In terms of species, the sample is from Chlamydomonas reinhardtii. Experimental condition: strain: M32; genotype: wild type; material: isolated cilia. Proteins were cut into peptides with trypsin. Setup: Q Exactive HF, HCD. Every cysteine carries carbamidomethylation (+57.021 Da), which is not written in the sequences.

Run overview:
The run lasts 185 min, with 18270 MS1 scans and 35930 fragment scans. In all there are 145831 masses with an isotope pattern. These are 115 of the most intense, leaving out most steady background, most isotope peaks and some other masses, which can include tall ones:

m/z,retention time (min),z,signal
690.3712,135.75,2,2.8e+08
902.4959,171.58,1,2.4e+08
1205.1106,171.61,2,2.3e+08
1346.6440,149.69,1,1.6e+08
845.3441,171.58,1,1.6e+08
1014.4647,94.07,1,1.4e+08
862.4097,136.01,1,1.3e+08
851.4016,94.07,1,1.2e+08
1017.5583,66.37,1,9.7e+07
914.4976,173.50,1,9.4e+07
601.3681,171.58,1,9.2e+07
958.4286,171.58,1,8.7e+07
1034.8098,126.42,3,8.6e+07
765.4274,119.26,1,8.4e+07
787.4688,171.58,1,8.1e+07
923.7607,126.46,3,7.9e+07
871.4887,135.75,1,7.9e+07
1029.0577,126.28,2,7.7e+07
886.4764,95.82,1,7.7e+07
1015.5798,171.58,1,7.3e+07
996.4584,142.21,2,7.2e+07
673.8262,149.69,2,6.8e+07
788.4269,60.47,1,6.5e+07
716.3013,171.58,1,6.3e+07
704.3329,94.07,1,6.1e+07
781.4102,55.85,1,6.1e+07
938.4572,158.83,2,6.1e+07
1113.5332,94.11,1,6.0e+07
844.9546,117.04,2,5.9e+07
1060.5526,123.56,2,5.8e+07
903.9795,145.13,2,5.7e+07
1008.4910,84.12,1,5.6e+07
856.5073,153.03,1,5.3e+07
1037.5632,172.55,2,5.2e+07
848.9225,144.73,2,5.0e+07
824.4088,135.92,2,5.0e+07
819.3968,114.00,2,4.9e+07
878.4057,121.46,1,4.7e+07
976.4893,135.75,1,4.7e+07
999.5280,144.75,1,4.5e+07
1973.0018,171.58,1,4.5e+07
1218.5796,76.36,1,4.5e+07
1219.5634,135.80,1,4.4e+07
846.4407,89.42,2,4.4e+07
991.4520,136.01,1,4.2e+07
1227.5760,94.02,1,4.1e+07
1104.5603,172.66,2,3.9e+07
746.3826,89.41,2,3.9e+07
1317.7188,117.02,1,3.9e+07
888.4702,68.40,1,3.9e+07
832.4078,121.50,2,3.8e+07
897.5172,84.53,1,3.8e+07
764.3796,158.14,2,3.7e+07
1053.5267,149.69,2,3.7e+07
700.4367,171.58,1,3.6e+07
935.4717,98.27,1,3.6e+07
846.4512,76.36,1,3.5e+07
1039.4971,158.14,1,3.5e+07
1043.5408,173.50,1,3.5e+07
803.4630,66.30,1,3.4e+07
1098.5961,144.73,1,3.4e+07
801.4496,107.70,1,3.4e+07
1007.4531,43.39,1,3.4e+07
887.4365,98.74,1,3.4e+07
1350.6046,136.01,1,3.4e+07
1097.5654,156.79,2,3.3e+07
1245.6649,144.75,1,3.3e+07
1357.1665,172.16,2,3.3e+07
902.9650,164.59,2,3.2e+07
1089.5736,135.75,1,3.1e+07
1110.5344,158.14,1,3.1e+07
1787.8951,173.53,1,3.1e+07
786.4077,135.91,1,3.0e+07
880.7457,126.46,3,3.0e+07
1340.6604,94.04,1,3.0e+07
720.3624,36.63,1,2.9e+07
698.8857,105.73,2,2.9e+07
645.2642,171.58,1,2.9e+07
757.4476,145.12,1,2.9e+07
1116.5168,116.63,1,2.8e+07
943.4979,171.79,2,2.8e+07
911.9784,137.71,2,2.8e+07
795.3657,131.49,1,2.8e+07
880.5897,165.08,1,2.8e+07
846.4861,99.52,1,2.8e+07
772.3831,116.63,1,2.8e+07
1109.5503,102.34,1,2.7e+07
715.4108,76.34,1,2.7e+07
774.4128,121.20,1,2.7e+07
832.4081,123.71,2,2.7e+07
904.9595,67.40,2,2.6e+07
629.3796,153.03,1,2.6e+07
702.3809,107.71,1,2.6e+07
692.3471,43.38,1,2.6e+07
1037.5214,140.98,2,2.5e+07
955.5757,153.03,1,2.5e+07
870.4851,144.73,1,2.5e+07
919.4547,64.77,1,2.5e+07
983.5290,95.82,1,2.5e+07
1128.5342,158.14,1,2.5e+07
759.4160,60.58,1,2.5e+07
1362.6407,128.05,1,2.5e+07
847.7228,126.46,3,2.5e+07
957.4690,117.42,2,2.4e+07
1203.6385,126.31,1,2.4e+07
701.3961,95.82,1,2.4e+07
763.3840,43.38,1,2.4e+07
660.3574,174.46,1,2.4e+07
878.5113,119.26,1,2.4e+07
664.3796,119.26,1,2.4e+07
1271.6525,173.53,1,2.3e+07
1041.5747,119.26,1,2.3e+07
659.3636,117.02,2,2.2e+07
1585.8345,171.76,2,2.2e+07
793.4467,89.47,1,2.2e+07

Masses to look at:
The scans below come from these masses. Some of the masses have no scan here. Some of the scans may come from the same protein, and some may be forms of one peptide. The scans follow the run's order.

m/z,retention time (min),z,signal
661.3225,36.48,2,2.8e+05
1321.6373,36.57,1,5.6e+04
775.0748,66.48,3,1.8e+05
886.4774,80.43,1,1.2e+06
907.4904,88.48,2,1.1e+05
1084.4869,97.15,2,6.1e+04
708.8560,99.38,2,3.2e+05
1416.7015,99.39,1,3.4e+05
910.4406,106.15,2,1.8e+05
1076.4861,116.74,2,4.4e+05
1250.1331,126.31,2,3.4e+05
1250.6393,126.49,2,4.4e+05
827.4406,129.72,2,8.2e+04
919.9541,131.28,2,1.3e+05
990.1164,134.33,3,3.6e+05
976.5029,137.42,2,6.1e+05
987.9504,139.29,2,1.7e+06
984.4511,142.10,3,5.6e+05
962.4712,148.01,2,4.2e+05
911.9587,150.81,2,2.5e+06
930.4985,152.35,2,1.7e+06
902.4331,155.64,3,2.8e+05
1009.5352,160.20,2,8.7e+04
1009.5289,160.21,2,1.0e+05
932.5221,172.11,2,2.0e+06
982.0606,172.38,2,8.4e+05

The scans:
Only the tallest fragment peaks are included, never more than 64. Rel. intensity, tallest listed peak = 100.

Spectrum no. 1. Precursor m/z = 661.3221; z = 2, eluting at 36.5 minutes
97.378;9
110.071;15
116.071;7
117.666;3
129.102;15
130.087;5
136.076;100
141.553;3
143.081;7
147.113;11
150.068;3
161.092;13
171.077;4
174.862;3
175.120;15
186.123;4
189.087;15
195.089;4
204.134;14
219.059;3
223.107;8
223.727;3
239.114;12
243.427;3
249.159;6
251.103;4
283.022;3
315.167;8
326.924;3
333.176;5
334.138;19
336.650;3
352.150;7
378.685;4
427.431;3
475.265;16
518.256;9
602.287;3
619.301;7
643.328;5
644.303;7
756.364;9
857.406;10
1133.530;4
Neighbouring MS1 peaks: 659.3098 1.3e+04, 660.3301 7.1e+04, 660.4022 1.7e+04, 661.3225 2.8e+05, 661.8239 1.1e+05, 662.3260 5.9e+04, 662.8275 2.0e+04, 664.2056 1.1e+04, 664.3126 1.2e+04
Sequence: TSYITHTGQEGK (secure)
Matched peaks: 147.113 -> y1, 204.134 -> y2, 333.176 -> y3, 518.256 -> y5, 619.301 -> y6, 756.364 -> y7, 378.685 -> y7²⁺, 857.406 -> y8, 189.087 -> b2, 352.150 -> b3, 129.102 -> y1-H2O, 130.087 -> y1-NH3, 186.123 -> y2-H2O, 315.167 -> y3-H2O, 171.077 -> b2-H2O, 334.138 -> b3-H2O, 161.092 -> a2, 223.107 -> int. SY-CO, 239.114 -> int. TH, 251.103 -> int. SY, 110.071 -> imm(H), 136.076 -> imm(Y)

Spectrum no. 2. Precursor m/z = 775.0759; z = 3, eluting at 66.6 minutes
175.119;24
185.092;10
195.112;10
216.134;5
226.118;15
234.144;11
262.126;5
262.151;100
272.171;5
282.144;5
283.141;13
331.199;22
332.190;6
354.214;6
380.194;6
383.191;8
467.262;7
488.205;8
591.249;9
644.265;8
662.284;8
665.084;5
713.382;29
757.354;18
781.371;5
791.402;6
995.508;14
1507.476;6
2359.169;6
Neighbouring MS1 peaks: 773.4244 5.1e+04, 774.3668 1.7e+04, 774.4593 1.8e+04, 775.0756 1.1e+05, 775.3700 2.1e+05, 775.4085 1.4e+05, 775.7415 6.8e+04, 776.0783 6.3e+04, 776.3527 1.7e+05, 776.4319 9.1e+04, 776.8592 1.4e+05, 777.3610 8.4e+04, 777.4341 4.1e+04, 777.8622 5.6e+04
Sequence: PPPPSNVAQSPQKPGQPPSTPSK (uncertain)
Matched peaks: 234.144 -> y2, 331.199 -> y3, 713.382 -> y7, 995.508 -> y10, 195.112 -> b2, 216.134 -> y2-H2O, 282.144 -> int. PPS, 283.141 -> int. PGQ, 354.214 -> int. PQK, 380.194 -> int. PGQP, 383.191 -> int. PPST

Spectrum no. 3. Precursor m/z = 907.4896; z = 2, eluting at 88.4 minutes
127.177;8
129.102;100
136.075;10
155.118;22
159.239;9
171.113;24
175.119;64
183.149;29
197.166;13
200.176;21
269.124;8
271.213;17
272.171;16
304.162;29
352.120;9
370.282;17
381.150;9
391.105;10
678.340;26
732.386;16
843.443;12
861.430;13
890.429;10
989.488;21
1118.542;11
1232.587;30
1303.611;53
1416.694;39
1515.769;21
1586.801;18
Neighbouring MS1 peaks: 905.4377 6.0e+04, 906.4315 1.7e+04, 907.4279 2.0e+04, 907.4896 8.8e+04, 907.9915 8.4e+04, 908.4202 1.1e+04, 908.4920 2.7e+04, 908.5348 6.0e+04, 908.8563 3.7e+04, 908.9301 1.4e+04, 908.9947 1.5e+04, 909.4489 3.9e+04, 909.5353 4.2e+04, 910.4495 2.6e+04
Sequence: KVAVLANEQELSVEER (secure)
Matched peaks: 175.119 -> y1, 304.162 -> y2, 732.386 -> y6, 861.430 -> y7, 989.488 -> y8, 1118.542 -> y9, 1232.587 -> y10, 1303.611 -> y11, 1416.694 -> y12, 1515.769 -> y13, 1586.801 -> y14, 843.443 -> y15²⁺, 200.176 -> a2, 271.213 -> a3, 171.113 -> int. VA

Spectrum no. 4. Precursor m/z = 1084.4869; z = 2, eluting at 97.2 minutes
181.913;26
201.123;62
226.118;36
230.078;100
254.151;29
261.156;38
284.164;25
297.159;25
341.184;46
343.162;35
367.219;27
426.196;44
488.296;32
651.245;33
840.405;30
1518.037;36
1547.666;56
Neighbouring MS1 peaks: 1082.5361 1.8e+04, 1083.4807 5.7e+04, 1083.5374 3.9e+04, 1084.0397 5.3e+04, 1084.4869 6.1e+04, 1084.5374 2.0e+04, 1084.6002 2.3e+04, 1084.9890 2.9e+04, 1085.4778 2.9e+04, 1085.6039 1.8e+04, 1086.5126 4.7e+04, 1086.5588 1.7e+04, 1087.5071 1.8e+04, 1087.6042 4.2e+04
Sequence: DNLTLWTSEM[Oxidation]QDDDKNRA (uncertain)
Matched peaks: 488.296 -> y4, 230.078 -> b2, 343.162 -> b3, 1547.666 -> y13-CH4SO, 426.196 -> b4-H2O

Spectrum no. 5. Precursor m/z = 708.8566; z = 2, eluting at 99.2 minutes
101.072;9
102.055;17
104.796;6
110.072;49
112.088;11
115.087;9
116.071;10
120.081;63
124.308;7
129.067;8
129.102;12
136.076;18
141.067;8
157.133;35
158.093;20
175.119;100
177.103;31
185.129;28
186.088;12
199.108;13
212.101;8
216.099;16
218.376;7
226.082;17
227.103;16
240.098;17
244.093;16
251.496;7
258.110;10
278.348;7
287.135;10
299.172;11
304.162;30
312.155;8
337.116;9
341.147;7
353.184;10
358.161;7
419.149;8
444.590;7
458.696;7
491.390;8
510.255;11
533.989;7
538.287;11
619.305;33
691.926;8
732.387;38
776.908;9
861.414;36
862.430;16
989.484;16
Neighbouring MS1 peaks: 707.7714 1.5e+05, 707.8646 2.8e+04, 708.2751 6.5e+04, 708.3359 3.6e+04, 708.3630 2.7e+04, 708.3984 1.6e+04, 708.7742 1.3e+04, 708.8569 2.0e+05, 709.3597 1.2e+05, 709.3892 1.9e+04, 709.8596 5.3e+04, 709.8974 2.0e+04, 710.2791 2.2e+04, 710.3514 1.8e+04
Compared with scan 3, the neutral mass is about 397.27 Da lighter. Shared peaks include scan 3's y1, y2, y6 and y8.
Sequence: LANEQELSVEER (secure)
Matched peaks: 175.119 -> y1, 304.162 -> y2, 619.305 -> y5, 732.387 -> y6, 989.484 -> y8, 185.129 -> b2, 299.172 -> b3, 158.093 -> y1-NH3, 287.135 -> y2-NH3, 157.133 -> a2, 358.161 -> int. VEE, 101.072 -> imm(Q), 102.055 -> imm(E), 112.088 -> imm(R-NH3)

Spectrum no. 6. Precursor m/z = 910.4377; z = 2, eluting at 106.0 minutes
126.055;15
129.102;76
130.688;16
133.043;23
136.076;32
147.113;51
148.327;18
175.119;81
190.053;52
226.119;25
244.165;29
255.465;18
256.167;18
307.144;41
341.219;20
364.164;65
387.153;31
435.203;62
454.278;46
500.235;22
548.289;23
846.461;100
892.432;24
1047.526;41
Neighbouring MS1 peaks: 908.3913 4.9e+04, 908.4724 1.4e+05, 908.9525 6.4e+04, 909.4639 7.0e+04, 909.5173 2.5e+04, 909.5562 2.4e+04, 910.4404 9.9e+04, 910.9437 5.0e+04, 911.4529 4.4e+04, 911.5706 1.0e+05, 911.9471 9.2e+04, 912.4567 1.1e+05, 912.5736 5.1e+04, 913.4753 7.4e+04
Sequence: [Acetyl]-M[Oxidation]NNNKLDEAAILAGCK (probable)
Matched peaks: 147.113 -> y1, 307.144 -> y2, 364.164 -> y3, 435.203 -> y4, 548.289 -> y5, 1047.526 -> y10, 190.053 -> b1, 129.102 -> y1-H2O, 256.167 -> int. AAI, 387.153 -> int. DEAA, 133.043 -> imm(C(cam))

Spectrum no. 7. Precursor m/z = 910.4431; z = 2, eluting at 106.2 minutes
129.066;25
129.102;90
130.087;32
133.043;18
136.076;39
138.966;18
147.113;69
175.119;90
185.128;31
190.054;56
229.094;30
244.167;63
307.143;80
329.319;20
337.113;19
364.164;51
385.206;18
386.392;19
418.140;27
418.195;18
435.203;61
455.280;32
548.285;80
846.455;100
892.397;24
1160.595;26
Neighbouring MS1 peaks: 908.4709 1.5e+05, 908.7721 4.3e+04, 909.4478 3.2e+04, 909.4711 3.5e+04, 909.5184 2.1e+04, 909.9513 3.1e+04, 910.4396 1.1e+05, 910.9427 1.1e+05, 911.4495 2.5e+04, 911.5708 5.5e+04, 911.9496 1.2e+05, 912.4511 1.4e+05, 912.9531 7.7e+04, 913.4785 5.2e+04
Same precursor as scan 6 and at about the same time. Recurring here: that scan's b1, y1, y2, y3, y4 and y5.
Sequence: [Acetyl]-M[Oxidation]NNNKLDEAAILAGCK (secure)
Matched peaks: 147.113 -> y1, 307.143 -> y2, 364.164 -> y3, 435.203 -> y4, 548.285 -> y5, 1160.595 -> y11, 190.054 -> b1, 418.140 -> b3, 129.102 -> y1-H2O, 130.087 -> y1-NH3, 129.066 -> int. AG, 185.128 -> int. AI, 229.094 -> int. NN, 385.206 -> int. EAAI, 133.043 -> imm(C(cam))

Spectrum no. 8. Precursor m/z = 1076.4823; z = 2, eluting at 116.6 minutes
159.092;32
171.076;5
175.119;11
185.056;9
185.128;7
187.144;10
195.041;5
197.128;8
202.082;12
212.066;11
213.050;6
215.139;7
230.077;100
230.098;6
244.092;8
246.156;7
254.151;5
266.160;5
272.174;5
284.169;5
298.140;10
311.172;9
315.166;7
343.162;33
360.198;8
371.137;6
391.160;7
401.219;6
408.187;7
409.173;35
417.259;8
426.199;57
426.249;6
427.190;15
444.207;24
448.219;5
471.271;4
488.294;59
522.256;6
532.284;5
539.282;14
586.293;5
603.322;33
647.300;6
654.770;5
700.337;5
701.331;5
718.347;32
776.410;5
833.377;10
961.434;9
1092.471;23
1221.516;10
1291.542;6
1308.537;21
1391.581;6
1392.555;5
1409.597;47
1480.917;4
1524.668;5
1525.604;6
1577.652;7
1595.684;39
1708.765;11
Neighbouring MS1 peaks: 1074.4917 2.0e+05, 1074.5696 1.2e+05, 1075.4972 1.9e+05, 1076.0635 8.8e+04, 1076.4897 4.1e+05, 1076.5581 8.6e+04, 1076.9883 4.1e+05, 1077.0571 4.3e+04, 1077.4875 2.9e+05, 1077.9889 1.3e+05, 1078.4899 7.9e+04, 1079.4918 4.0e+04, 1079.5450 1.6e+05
Sequence: DNLTLWTSEMQDDDKNRA (secure)
Matched peaks: 246.156 -> y2, 360.198 -> y3, 488.294 -> y4, 603.322 -> y5, 718.347 -> y6, 833.377 -> y7, 961.434 -> y8, 1092.471 -> y9, 1221.516 -> y10, 1308.537 -> y11, 654.770 -> y11²⁺, 1409.597 -> y12, 1595.684 -> y13, 1708.765 -> y14, 230.077 -> b2, 343.162 -> b3, 444.207 -> b4, 471.271 -> y4-NH3, 586.293 -> y5-NH3, 700.337 -> y6-H2O, 701.331 -> y6-NH3, 1391.581 -> y12-H2O, 1392.555 -> y12-NH3, 1577.652 -> y13-H2O, 212.066 -> b2-H2O, 213.050 -> b2-NH3, 426.199 -> b4-H2O, 539.282 -> b5-H2O, 202.082 -> a2, 315.166 -> a3, 187.144 -> int. LT-CO, 197.128 -> int. LT-H2O, 215.139 -> int. LT, 244.092 -> int. QD, 401.219 -> int. TLW, 159.092 -> imm(W)

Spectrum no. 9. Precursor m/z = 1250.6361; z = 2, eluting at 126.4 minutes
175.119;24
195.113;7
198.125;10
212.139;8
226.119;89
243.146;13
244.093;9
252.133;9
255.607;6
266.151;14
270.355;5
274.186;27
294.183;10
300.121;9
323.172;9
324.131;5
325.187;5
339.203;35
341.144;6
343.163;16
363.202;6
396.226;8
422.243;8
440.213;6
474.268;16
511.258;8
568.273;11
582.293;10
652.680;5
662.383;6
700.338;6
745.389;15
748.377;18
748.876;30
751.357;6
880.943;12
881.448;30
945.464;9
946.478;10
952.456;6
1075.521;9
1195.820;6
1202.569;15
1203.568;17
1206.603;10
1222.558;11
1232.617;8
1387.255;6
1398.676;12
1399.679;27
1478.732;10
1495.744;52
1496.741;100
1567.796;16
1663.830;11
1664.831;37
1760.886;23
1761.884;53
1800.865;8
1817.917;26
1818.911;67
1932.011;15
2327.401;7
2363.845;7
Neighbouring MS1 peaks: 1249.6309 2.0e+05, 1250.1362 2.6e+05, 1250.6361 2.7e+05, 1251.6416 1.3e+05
Sequence: GDGPELLGSGHGTDVLIAAGAHTTPR via the M+1 peak (uncertain); alternatively M[Oxidation]VQRHAANAPPVSGRAAHWQSGR (outside chance)
The fragments do not clearly separate these candidates.
Matched peaks (top candidate): 175.119 -> y1, 474.268 -> y4, 1760.886 -> b19, 880.943 -> b19²⁺, 1817.917 -> b20, 881.448 -> b19²⁺ isotope, 1761.884 -> b19 isotope, 1818.911 -> b20 isotope

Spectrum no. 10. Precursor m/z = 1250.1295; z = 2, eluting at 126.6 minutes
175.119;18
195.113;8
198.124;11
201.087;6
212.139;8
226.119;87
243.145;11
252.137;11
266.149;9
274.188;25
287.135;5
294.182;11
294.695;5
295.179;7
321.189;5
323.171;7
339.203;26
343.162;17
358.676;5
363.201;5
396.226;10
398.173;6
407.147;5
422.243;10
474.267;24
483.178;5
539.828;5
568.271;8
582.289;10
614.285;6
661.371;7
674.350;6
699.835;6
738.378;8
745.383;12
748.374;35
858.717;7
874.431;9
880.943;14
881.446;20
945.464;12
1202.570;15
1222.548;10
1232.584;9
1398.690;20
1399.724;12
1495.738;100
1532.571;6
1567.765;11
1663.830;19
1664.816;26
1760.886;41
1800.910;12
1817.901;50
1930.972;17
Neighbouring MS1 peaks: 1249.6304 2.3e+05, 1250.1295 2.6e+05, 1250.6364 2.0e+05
Sequence: GDGPELLGSGHGTDVLIAAGAHTTPR (probable)
Matched peaks: 175.119 -> y1, 474.267 -> y4, 881.446 -> y9, 661.371 -> y13²⁺, 1760.886 -> b19, 880.943 -> b19²⁺, 1817.901 -> b20, 1800.910 -> y19-NH3

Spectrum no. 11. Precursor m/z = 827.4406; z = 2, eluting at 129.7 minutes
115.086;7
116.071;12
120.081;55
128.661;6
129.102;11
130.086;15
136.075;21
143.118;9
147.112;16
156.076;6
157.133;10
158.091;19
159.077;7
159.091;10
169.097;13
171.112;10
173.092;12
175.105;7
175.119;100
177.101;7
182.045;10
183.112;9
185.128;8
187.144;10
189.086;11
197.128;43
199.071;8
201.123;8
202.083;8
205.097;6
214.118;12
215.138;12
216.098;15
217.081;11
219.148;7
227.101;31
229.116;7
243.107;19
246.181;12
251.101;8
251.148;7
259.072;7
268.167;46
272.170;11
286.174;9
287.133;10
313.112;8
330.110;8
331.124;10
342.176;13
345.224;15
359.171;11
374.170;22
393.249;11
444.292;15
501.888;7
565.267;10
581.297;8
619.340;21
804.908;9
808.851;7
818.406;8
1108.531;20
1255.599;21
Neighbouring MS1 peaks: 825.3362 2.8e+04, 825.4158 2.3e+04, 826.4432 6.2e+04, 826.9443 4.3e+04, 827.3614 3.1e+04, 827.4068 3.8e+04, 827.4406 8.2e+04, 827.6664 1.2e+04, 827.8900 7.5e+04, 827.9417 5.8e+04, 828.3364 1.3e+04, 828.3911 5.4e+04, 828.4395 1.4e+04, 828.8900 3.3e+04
Sequence: LTALFGSANGYDVAVR (probable)
Matched peaks: 175.119 -> y1, 345.224 -> y3, 444.292 -> y4, 1108.531 -> y11, 1255.599 -> y12, 215.138 -> b2, 286.174 -> b3, 158.091 -> y1-NH3, 197.128 -> b2-H2O, 268.167 -> b3-H2O, 187.144 -> a2, 143.118 -> int. VA-CO, 157.133 -> int. AL-CO, 159.077 -> int. SA, 171.112 -> int. VA, 173.092 -> int. TA, 177.101 -> int. FG-CO, 185.128 -> int. AL, 205.097 -> int. FG, 216.098 -> int. GSA, 243.107 -> int. ANG, 120.081 -> imm(F), 136.075 -> imm(Y)

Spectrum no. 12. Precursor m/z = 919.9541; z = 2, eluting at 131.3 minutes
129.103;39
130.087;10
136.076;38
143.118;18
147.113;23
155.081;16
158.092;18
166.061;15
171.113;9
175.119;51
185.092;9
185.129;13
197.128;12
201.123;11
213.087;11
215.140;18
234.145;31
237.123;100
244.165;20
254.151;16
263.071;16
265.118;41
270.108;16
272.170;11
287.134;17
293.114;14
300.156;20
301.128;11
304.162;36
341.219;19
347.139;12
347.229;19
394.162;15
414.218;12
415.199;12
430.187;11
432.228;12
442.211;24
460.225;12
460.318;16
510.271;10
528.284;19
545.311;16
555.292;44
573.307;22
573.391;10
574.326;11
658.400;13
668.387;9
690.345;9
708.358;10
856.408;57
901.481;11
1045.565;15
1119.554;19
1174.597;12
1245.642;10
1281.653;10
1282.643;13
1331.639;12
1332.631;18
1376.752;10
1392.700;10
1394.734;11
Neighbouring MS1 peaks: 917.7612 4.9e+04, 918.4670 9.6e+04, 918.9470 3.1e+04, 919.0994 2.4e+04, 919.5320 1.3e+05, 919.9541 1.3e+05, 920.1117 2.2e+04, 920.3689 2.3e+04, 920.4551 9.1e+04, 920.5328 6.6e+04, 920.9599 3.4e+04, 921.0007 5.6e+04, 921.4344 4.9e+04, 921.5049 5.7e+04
Sequence: ALDM[Oxidation]FAEATGLEASQLR (probable)
Matched peaks: 175.119 -> y1, 574.326 -> y5, 1045.565 -> y10, 1174.597 -> y11, 1245.642 -> y12, 1392.700 -> y13, 185.129 -> b2, 300.156 -> b3, 158.092 -> y1-NH3

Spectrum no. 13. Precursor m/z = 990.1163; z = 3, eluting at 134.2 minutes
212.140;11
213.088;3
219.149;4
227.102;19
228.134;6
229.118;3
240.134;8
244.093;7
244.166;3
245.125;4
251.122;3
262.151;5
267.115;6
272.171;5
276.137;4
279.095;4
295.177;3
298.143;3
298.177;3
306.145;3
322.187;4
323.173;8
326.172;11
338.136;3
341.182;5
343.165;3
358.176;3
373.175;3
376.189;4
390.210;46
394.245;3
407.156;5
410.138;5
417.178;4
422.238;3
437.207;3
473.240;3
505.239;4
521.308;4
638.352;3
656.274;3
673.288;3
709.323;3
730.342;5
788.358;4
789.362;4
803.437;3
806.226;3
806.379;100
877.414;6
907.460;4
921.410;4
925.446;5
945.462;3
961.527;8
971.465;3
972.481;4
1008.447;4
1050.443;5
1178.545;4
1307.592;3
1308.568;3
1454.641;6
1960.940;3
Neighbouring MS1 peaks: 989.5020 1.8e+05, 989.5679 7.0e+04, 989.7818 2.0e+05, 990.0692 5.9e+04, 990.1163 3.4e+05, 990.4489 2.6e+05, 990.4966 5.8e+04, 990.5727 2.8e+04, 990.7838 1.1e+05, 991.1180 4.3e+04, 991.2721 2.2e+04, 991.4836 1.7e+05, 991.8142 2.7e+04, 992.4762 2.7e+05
Sequence: KM[Oxidation]EPEVFMYDQVFEKEDPGFDGASR via the M+1 peak (probable)
Matched peaks: 262.151 -> y2, 390.210 -> y4, 505.239 -> y5, 709.323 -> y7, 806.379 -> y8, 921.410 -> y9, 1050.443 -> y10, 1178.545 -> y11, 1307.592 -> y12, 1454.641 -> y13, 276.137 -> b2, 730.342 -> b6, 877.414 -> b7, 1008.447 -> b8, 245.125 -> y2-NH3, 788.358 -> y8-H2O, 789.362 -> y8-NH3, 212.140 -> b2-CH4SO, 341.182 -> b3-CH4SO, 213.088 -> int. DP, 227.102 -> int. EP, 228.134 -> int. QV, 229.118 -> int. EV, 244.093 -> int. DQ, 279.095 -> int. YD, 326.172 -> int. PEV, 358.176 -> int. EVF-H2O, 373.175 -> int. KED, 376.189 -> int. EVF, 407.156 -> int. YDQ, 410.138 -> int. MYD, 417.178 -> int. DPGF, 473.240 -> int. PEVF

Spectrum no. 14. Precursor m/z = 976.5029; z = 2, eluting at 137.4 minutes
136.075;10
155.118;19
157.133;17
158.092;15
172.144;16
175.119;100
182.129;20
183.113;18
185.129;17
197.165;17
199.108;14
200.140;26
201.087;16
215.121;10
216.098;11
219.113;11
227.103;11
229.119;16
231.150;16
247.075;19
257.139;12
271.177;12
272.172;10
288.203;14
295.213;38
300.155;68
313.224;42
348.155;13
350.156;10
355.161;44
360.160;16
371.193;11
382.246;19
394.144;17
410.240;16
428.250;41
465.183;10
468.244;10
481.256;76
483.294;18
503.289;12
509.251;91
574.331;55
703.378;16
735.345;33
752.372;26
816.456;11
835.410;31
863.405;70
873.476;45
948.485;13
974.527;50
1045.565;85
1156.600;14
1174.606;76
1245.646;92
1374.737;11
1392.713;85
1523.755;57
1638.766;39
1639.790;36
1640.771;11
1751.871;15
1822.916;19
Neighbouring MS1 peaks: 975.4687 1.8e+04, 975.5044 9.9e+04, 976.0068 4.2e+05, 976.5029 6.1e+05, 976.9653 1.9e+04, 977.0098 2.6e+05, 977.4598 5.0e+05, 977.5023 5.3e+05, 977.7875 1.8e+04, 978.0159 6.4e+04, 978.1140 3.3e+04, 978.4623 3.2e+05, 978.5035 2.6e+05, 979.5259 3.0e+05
Sequence: KALDMFAEATGLEASQLR via the M+1 peak (secure)
Matched peaks: 175.119 -> y1, 288.203 -> y2, 503.289 -> y4, 574.331 -> y5, 703.378 -> y6, 816.456 -> y7, 873.476 -> y8, 974.527 -> y9, 1045.565 -> y10, 1174.606 -> y11, 1245.646 -> y12, 1392.713 -> y13, 1523.755 -> y14, 1638.766 -> y15, 1751.871 -> y16, 1822.916 -> y17, 200.140 -> b2, 313.224 -> b3, 428.250 -> b4, 158.092 -> y1-NH3, 271.177 -> y2-NH3, 1156.600 -> y11-H2O, 182.129 -> b2-H2O, 183.113 -> b2-NH3, 295.213 -> b3-H2O, 410.240 -> b4-H2O, 172.144 -> a2, 157.133 -> int. AL-CO, 185.129 -> int. AL, 201.087 -> int. AE, 216.098 -> int. SQ, 219.113 -> int. FA, 229.119 -> int. LD, 247.075 -> int. DM, 300.155 -> int. ALD, 348.155 -> int. FAE, 350.156 -> int. MFA, 360.160 -> int. LDM, 371.193 -> int. GLEA, 394.144 -> int. DMF, 465.183 -> int. DMFA

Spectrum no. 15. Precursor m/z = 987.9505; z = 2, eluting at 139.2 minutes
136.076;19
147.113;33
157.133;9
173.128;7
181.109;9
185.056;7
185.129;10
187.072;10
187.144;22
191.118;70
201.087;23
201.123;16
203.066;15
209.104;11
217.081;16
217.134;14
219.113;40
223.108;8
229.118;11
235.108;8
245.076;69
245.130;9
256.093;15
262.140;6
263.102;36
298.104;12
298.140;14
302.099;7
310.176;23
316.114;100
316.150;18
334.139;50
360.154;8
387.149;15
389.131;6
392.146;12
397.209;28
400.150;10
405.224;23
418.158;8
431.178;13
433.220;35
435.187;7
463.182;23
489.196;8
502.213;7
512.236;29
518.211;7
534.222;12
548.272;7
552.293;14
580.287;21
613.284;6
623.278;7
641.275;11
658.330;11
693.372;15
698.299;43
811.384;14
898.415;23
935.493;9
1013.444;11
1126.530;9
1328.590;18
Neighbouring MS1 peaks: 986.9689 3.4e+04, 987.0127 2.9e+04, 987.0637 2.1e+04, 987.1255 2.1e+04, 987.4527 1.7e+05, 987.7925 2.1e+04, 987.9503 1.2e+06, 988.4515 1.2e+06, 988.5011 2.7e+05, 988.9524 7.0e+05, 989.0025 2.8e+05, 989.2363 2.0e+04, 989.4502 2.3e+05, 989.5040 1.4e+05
Sequence: AFDEAISDLDSLGEDSYK (secure)
Matched peaks: 147.113 -> y1, 310.176 -> y2, 397.209 -> y3, 512.236 -> y4, 641.275 -> y5, 698.299 -> y6, 811.384 -> y7, 898.415 -> y8, 1013.444 -> y9, 1126.530 -> y10, 1328.590 -> y12, 219.113 -> b2, 334.139 -> b3, 463.182 -> b4, 534.222 -> b5, 191.118 -> a2, 435.187 -> a4, 298.104 -> int. DEA-H2O, 298.140 -> int. ISD-H2O, 302.099 -> int. GED, 316.114 -> int. DEA, 316.150 -> int. ISD, 389.131 -> int. GEDS, 392.146 -> int. FDE, 431.178 -> int. SDLD, 136.076 -> imm(Y)

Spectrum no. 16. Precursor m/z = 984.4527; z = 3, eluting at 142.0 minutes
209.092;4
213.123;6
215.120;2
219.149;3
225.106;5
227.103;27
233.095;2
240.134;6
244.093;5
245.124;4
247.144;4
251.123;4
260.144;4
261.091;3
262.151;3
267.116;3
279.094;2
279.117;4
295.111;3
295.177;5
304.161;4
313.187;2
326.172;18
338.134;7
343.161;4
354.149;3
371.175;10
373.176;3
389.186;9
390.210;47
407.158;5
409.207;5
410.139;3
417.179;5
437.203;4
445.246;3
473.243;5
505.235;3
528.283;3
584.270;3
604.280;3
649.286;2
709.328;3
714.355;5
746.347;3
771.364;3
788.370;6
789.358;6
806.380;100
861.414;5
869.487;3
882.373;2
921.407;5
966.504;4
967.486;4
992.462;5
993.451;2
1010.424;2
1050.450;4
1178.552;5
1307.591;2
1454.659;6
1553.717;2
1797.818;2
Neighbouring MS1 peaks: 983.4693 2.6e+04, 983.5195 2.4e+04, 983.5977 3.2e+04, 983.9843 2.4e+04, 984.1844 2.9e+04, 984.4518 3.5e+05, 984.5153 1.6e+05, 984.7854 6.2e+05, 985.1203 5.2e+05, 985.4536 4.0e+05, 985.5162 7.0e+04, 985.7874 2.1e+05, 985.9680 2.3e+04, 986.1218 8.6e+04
Sequence: KMEPEVFMYDQVFEKEDPGFDGASR (secure)
Matched peaks: 262.151 -> y2, 390.210 -> y4, 505.235 -> y5, 709.328 -> y7, 806.380 -> y8, 921.407 -> y9, 1050.450 -> y10, 1178.552 -> y11, 1307.591 -> y12, 1454.659 -> y13, 1553.717 -> y14, 260.144 -> b2, 389.186 -> b3, 714.355 -> b6, 861.414 -> b7, 992.462 -> b8, 245.124 -> y2-NH3, 788.370 -> y8-H2O, 789.358 -> y8-NH3, 371.175 -> b3-H2O, 209.092 -> int. EP-H2O, 219.149 -> int. VF-CO, 227.103 -> int. EP, 233.095 -> int. ME-CO, 244.093 -> int. DQ, 247.144 -> int. VF, 251.123 -> int. FM-CO, 261.091 -> int. ME, 267.116 -> int. MY-CO, 279.117 -> int. FM, 295.111 -> int. MY, 326.172 -> int. PEV, 343.161 -> int. DQV, 407.158 -> int. YDQ, 410.139 -> int. MYD, 417.179 -> int. DPGF, 473.243 -> int. PEVF, 604.280 -> int. PEVFM

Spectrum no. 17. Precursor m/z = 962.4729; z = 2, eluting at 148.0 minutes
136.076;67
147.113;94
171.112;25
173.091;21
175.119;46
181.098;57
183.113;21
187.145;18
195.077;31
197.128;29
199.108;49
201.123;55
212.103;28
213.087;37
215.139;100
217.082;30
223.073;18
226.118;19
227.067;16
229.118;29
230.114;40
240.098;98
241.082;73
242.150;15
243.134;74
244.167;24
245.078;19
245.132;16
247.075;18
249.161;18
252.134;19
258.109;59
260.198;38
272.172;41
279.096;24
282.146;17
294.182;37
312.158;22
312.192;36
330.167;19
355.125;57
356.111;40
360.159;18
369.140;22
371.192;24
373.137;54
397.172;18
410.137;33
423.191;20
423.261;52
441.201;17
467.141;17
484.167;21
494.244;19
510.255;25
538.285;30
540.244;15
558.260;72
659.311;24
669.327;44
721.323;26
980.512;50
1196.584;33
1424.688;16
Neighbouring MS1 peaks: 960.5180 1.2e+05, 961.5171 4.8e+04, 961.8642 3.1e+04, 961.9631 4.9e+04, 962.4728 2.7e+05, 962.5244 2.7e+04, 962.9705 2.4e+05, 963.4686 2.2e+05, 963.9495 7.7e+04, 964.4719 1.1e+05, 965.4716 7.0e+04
Sequence: LEQEDIDTPTIMDYIK (secure)
Matched peaks: 147.113 -> y1, 260.198 -> y2, 423.261 -> y3, 538.285 -> y4, 669.327 -> y5, 980.512 -> y8, 1196.584 -> y10, 1424.688 -> y12, 243.134 -> b2, 371.192 -> b3, 215.139 -> a2, 294.182 -> int. PTI-H2O, 312.192 -> int. PTI, 330.167 -> int. IDT, 355.125 -> int. QED-H2O, 360.159 -> int. IMD, 373.137 -> int. QED, 410.137 -> int. MDY, 558.260 -> int. PTIMD, 721.323 -> int. PTIMDY, 136.076 -> imm(Y)

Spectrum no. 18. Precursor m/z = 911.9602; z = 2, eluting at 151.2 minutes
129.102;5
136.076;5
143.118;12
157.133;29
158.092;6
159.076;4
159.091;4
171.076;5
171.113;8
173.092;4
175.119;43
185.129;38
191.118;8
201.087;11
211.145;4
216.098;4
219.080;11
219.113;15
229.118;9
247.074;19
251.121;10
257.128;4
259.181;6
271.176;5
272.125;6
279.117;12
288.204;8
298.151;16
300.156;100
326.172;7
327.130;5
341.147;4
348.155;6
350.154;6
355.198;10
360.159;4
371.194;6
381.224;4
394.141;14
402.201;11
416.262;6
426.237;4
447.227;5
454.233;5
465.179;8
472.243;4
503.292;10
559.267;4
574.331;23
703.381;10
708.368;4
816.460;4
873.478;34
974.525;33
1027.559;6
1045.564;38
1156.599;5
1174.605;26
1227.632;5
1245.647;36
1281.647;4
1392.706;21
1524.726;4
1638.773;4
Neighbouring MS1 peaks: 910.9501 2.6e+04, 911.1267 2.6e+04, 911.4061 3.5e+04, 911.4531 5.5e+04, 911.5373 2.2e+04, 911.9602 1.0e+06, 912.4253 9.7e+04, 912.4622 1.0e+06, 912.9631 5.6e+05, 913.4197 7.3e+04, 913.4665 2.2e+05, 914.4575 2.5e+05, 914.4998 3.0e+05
Compared with scan 12, this peptide measures about 15.99 Da lighter. Recurring here: scan 12's b2, b3, y1, y5, y10, y11, y12 and y13.
Sequence: ALDMFAEATGLEASQLR (secure)
Matched peaks: 175.119 -> y1, 288.204 -> y2, 416.262 -> y3, 503.292 -> y4, 574.331 -> y5, 816.460 -> y7, 873.478 -> y8, 974.525 -> y9, 1045.564 -> y10, 1174.605 -> y11, 1245.647 -> y12, 1392.706 -> y13, 1638.773 -> y15, 185.129 -> b2, 300.156 -> b3, 158.092 -> y1-NH3, 271.176 -> y2-NH3, 1027.559 -> y10-H2O, 1156.599 -> y11-H2O, 1227.632 -> y12-H2O, 157.133 -> a2, 143.118 -> int. GL-CO, 159.076 -> int. TG, 171.113 -> int. GL, 173.092 -> int. AT, 191.118 -> int. FA-CO, 201.087 -> int. AE, 216.098 -> int. SQ, 219.080 -> int. DM-CO, 219.113 -> int. FA, 229.118 -> int. LD, 247.074 -> int. DM, 251.121 -> int. MF-CO, 272.125 -> int. AEA, 279.117 -> int. MF, 348.155 -> int. FAE, 350.154 -> int. MFA, 360.159 -> int. LDM, 371.194 -> int. GLEA, 394.141 -> int. DMF, 465.179 -> int. DMFA

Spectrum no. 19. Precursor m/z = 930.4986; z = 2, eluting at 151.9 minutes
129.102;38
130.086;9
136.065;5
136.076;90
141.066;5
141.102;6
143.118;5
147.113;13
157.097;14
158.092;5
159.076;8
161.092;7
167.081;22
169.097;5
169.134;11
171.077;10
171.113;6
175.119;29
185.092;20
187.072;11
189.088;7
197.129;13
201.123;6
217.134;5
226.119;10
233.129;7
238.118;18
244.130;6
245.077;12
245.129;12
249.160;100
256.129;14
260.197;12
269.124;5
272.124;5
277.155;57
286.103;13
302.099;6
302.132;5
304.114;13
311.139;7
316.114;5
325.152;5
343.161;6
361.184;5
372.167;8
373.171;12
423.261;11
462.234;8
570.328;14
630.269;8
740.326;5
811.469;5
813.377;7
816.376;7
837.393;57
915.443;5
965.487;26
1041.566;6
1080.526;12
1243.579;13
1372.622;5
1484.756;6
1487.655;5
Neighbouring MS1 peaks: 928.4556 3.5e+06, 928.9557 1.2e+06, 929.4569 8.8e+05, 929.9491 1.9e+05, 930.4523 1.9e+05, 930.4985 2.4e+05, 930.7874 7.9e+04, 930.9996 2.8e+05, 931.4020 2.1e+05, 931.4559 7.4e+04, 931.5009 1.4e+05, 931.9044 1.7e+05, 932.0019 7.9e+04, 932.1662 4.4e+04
Sequence: YLVPSASTTEAAVFYLK (secure)
Matched peaks: 147.113 -> y1, 260.197 -> y2, 423.261 -> y3, 570.328 -> y4, 811.469 -> y7, 1041.566 -> y9, 1484.756 -> y14, 277.155 -> b2, 129.102 -> y1-H2O, 130.086 -> y1-NH3, 249.160 -> a2, 238.118 -> int. PSA-H2O, 256.129 -> int. PSA, 272.124 -> int. EAA, 302.132 -> int. TEA, 343.161 -> int. PSAS, 373.171 -> int. TEAA, 136.076 -> imm(Y)

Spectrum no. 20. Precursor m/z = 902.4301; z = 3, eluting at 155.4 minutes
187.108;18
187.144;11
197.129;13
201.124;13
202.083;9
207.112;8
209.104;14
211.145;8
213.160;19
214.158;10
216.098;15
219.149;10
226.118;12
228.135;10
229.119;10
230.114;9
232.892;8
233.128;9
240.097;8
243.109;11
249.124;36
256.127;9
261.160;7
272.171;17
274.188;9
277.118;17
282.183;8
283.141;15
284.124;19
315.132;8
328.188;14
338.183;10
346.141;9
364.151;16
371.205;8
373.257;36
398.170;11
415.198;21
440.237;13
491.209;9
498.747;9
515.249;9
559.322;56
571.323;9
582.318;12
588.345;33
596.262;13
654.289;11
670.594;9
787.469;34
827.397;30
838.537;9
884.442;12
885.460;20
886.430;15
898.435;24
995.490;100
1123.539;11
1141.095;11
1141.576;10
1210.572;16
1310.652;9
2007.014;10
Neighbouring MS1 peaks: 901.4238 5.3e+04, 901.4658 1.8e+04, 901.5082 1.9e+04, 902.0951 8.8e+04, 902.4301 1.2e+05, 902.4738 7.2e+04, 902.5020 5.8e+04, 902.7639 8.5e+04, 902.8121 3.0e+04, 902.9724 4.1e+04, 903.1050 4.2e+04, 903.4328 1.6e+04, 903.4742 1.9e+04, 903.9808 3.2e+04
Sequence: FESFNQEWLDVVSQPAGGMAAHAGR via the M+1 peak (probable)
Matched peaks: 440.237 -> y4, 582.318 -> y6, 827.397 -> y9, 898.435 -> y10, 995.490 -> y11, 1123.539 -> y12, 1210.572 -> y13, 277.118 -> b2, 364.151 -> b3, 283.141 -> y6-NH3²⁺, 346.141 -> b3-H2O, 249.124 -> a2, 226.118 -> int. PAG, 328.188 -> int. LDV, 415.198 -> int. WLD

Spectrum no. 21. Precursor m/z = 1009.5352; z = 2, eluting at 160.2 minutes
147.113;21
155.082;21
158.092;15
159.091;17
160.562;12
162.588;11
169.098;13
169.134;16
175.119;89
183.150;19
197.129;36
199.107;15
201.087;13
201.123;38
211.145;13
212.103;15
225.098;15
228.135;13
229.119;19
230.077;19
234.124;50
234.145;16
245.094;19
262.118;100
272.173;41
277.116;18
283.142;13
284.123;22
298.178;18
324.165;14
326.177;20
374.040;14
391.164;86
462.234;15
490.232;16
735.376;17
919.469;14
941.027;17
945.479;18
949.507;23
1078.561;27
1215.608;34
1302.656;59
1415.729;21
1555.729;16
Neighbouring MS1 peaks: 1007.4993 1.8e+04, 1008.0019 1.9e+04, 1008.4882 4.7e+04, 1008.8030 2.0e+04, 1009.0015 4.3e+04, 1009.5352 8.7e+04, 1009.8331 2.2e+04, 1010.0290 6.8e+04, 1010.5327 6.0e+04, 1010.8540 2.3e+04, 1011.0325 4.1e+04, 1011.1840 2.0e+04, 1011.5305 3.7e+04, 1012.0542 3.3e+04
Sequence: NFEVLLSHETLMQTLSR (secure)
Matched peaks: 175.119 -> y1, 735.376 -> y6, 949.507 -> y8, 1078.561 -> y9, 1215.608 -> y10, 1302.656 -> y11, 1415.729 -> y12, 262.118 -> b2, 391.164 -> b3, 490.232 -> b4, 158.092 -> y1-NH3, 245.094 -> b2-NH3, 462.234 -> b8-NH3²⁺, 234.124 -> a2, 201.123 -> int. LS, 225.098 -> int. SH, 229.119 -> int. EV

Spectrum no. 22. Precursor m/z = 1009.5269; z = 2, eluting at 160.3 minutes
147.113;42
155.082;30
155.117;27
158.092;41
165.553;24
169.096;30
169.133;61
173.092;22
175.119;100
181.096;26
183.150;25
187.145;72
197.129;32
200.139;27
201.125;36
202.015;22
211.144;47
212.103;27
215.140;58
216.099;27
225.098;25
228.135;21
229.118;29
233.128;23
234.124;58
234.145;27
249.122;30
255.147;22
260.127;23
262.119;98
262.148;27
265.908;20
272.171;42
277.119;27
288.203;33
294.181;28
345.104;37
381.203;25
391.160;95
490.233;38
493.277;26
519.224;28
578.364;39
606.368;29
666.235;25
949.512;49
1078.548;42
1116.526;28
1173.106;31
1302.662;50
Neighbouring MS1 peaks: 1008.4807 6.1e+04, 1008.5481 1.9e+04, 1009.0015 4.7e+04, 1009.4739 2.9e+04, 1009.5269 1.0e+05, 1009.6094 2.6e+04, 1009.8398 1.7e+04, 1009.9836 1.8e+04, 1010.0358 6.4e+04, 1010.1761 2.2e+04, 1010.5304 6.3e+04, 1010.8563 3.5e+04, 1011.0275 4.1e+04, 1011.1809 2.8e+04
Same precursor as scan 21 and at about the same time. Recurring here: scan 21's b2, b3, b4, y1, y8, y9 and y11.
Sequence: NFEVLLSHETLMQTLSR (secure)
Matched peaks: 175.119 -> y1, 262.148 -> y2, 949.512 -> y8, 1078.548 -> y9, 1302.662 -> y11, 262.119 -> b2, 391.160 -> b3, 490.233 -> b4, 158.092 -> y1-NH3, 234.124 -> a2

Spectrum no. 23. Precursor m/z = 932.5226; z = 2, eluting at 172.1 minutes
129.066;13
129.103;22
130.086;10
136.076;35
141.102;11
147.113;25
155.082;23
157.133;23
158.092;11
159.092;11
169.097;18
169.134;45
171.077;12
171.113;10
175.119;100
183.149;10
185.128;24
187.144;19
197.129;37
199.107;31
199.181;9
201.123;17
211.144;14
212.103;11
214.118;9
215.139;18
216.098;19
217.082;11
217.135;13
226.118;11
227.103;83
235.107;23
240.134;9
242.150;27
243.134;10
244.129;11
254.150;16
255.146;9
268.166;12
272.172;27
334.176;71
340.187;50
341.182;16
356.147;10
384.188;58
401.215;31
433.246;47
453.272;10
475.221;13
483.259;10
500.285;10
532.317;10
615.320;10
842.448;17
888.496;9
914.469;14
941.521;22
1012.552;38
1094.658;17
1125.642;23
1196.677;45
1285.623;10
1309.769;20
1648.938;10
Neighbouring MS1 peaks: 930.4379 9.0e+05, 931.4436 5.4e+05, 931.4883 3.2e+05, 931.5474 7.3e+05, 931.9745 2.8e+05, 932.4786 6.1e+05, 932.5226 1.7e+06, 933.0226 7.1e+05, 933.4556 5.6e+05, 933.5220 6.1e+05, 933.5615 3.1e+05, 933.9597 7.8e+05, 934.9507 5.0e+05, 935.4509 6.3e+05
Sequence: NTPELIALAVNLTQNPR (secure)
Matched peaks: 175.119 -> y1, 272.172 -> y2, 615.320 -> y5, 842.448 -> y7, 941.521 -> y8, 1012.552 -> y9, 1125.642 -> y10, 1196.677 -> y11, 1309.769 -> y12, 1648.938 -> y15, 216.098 -> b2, 158.092 -> y1-NH3, 255.146 -> y2-NH3, 340.187 -> int. PEL, 453.272 -> int. PELI

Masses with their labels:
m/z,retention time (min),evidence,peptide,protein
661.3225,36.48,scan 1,TSYITHTGQEGK,Uncharacterized protein (A8ICC1)
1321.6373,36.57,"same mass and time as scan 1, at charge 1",TSYITHTGQEGK,Uncharacterized protein (A8ICC1)
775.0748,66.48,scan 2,PPPPSNVAQSPQKPGQPPSTPSK (uncertain),"KAP, if the peptide is right"
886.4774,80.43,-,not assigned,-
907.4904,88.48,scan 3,KVAVLANEQELSVEER,erb14
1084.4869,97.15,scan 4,DNLTLWTSEM[Oxidation]QDDDKNRA (uncertain),"erb14, if the peptide is right"
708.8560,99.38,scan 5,LANEQELSVEER,erb14
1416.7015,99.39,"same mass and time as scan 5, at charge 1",LANEQELSVEER,erb14
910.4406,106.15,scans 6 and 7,[Acetyl]-M[Oxidation]NNNKLDEAAILAGCK,Uncharacterized protein (A8ICC1)
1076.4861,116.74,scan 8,DNLTLWTSEMQDDDKNRA,erb14
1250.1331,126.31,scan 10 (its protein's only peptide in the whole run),GDGPELLGSGHGTDVLIAAGAHTTPR,Protein kinase domain-containing protein (A0A2K3DE42) (rests on one peptide)
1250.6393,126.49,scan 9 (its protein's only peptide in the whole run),GDGPELLGSGHGTDVLIAAGAHTTPR via the M+1 peak (uncertain),"Protein kinase domain-containing protein (A0A2K3DE42), if the peptide is right (rests on one peptide)"
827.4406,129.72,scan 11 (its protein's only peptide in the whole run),LTALFGSANGYDVAVR,Pherophorin domain-containing protein (A0A2K3CP83) (rests on one peptide)
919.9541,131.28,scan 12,ALDM[Oxidation]FAEATGLEASQLR,Uncharacterized protein (A8ICC1)
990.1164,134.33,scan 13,KM[Oxidation]EPEVFMYDQVFEKEDPGFDGASR via the M+1 peak,Uncharacterized protein (A8ICC1)
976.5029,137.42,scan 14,KALDMFAEATGLEASQLR via the M+1 peak,Uncharacterized protein (A8ICC1)
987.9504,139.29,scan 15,AFDEAISDLDSLGEDSYK,erb14
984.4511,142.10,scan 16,KMEPEVFMYDQVFEKEDPGFDGASR,Uncharacterized protein (A8ICC1)
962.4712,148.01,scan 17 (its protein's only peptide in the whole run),LEQEDIDTPTIMDYIK,Cilia- and flagella-associated protein 263 (A0A2K3CQ22) (rests on one peptide)
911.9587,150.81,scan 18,ALDMFAEATGLEASQLR,Uncharacterized protein (A8ICC1)
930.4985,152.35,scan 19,YLVPSASTTEAAVFYLK,erb14
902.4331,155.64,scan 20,FESFNQEWLDVVSQPAGGMAAHAGR via the M+1 peak,KAP
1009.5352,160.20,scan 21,NFEVLLSHETLMQTLSR,KAP
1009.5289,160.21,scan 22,NFEVLLSHETLMQTLSR,KAP
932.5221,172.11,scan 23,NTPELIALAVNLTQNPR,KAP
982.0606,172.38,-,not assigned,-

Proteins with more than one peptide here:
- Scans 1, 6, 7, 12, 13, 14, 16 and 18: 5 peptides of Uncharacterized protein (CHLRE_10g424250v5, A8ICC1). These scans cover residues 1-16, 22-33, 130-147 and 151-175 of its 242 residues.
- Scans 3, 5, 8, 15 and 19: 5 peptides of 14-3-3-like protein (erb14, Q7X7A7). These scans cover residues 32-47, 112-128, 202-219 and 230-247 of its 247 residues. Scan 4 may belong here too.
- Scans 20, 21, 22 and 23: 3 peptides of Kinesin associated protein (KAP, Q5G8B9). These scans cover residues 238-254, 516-532 and 753-777 of its 847 residues. Scan 2 may belong here too.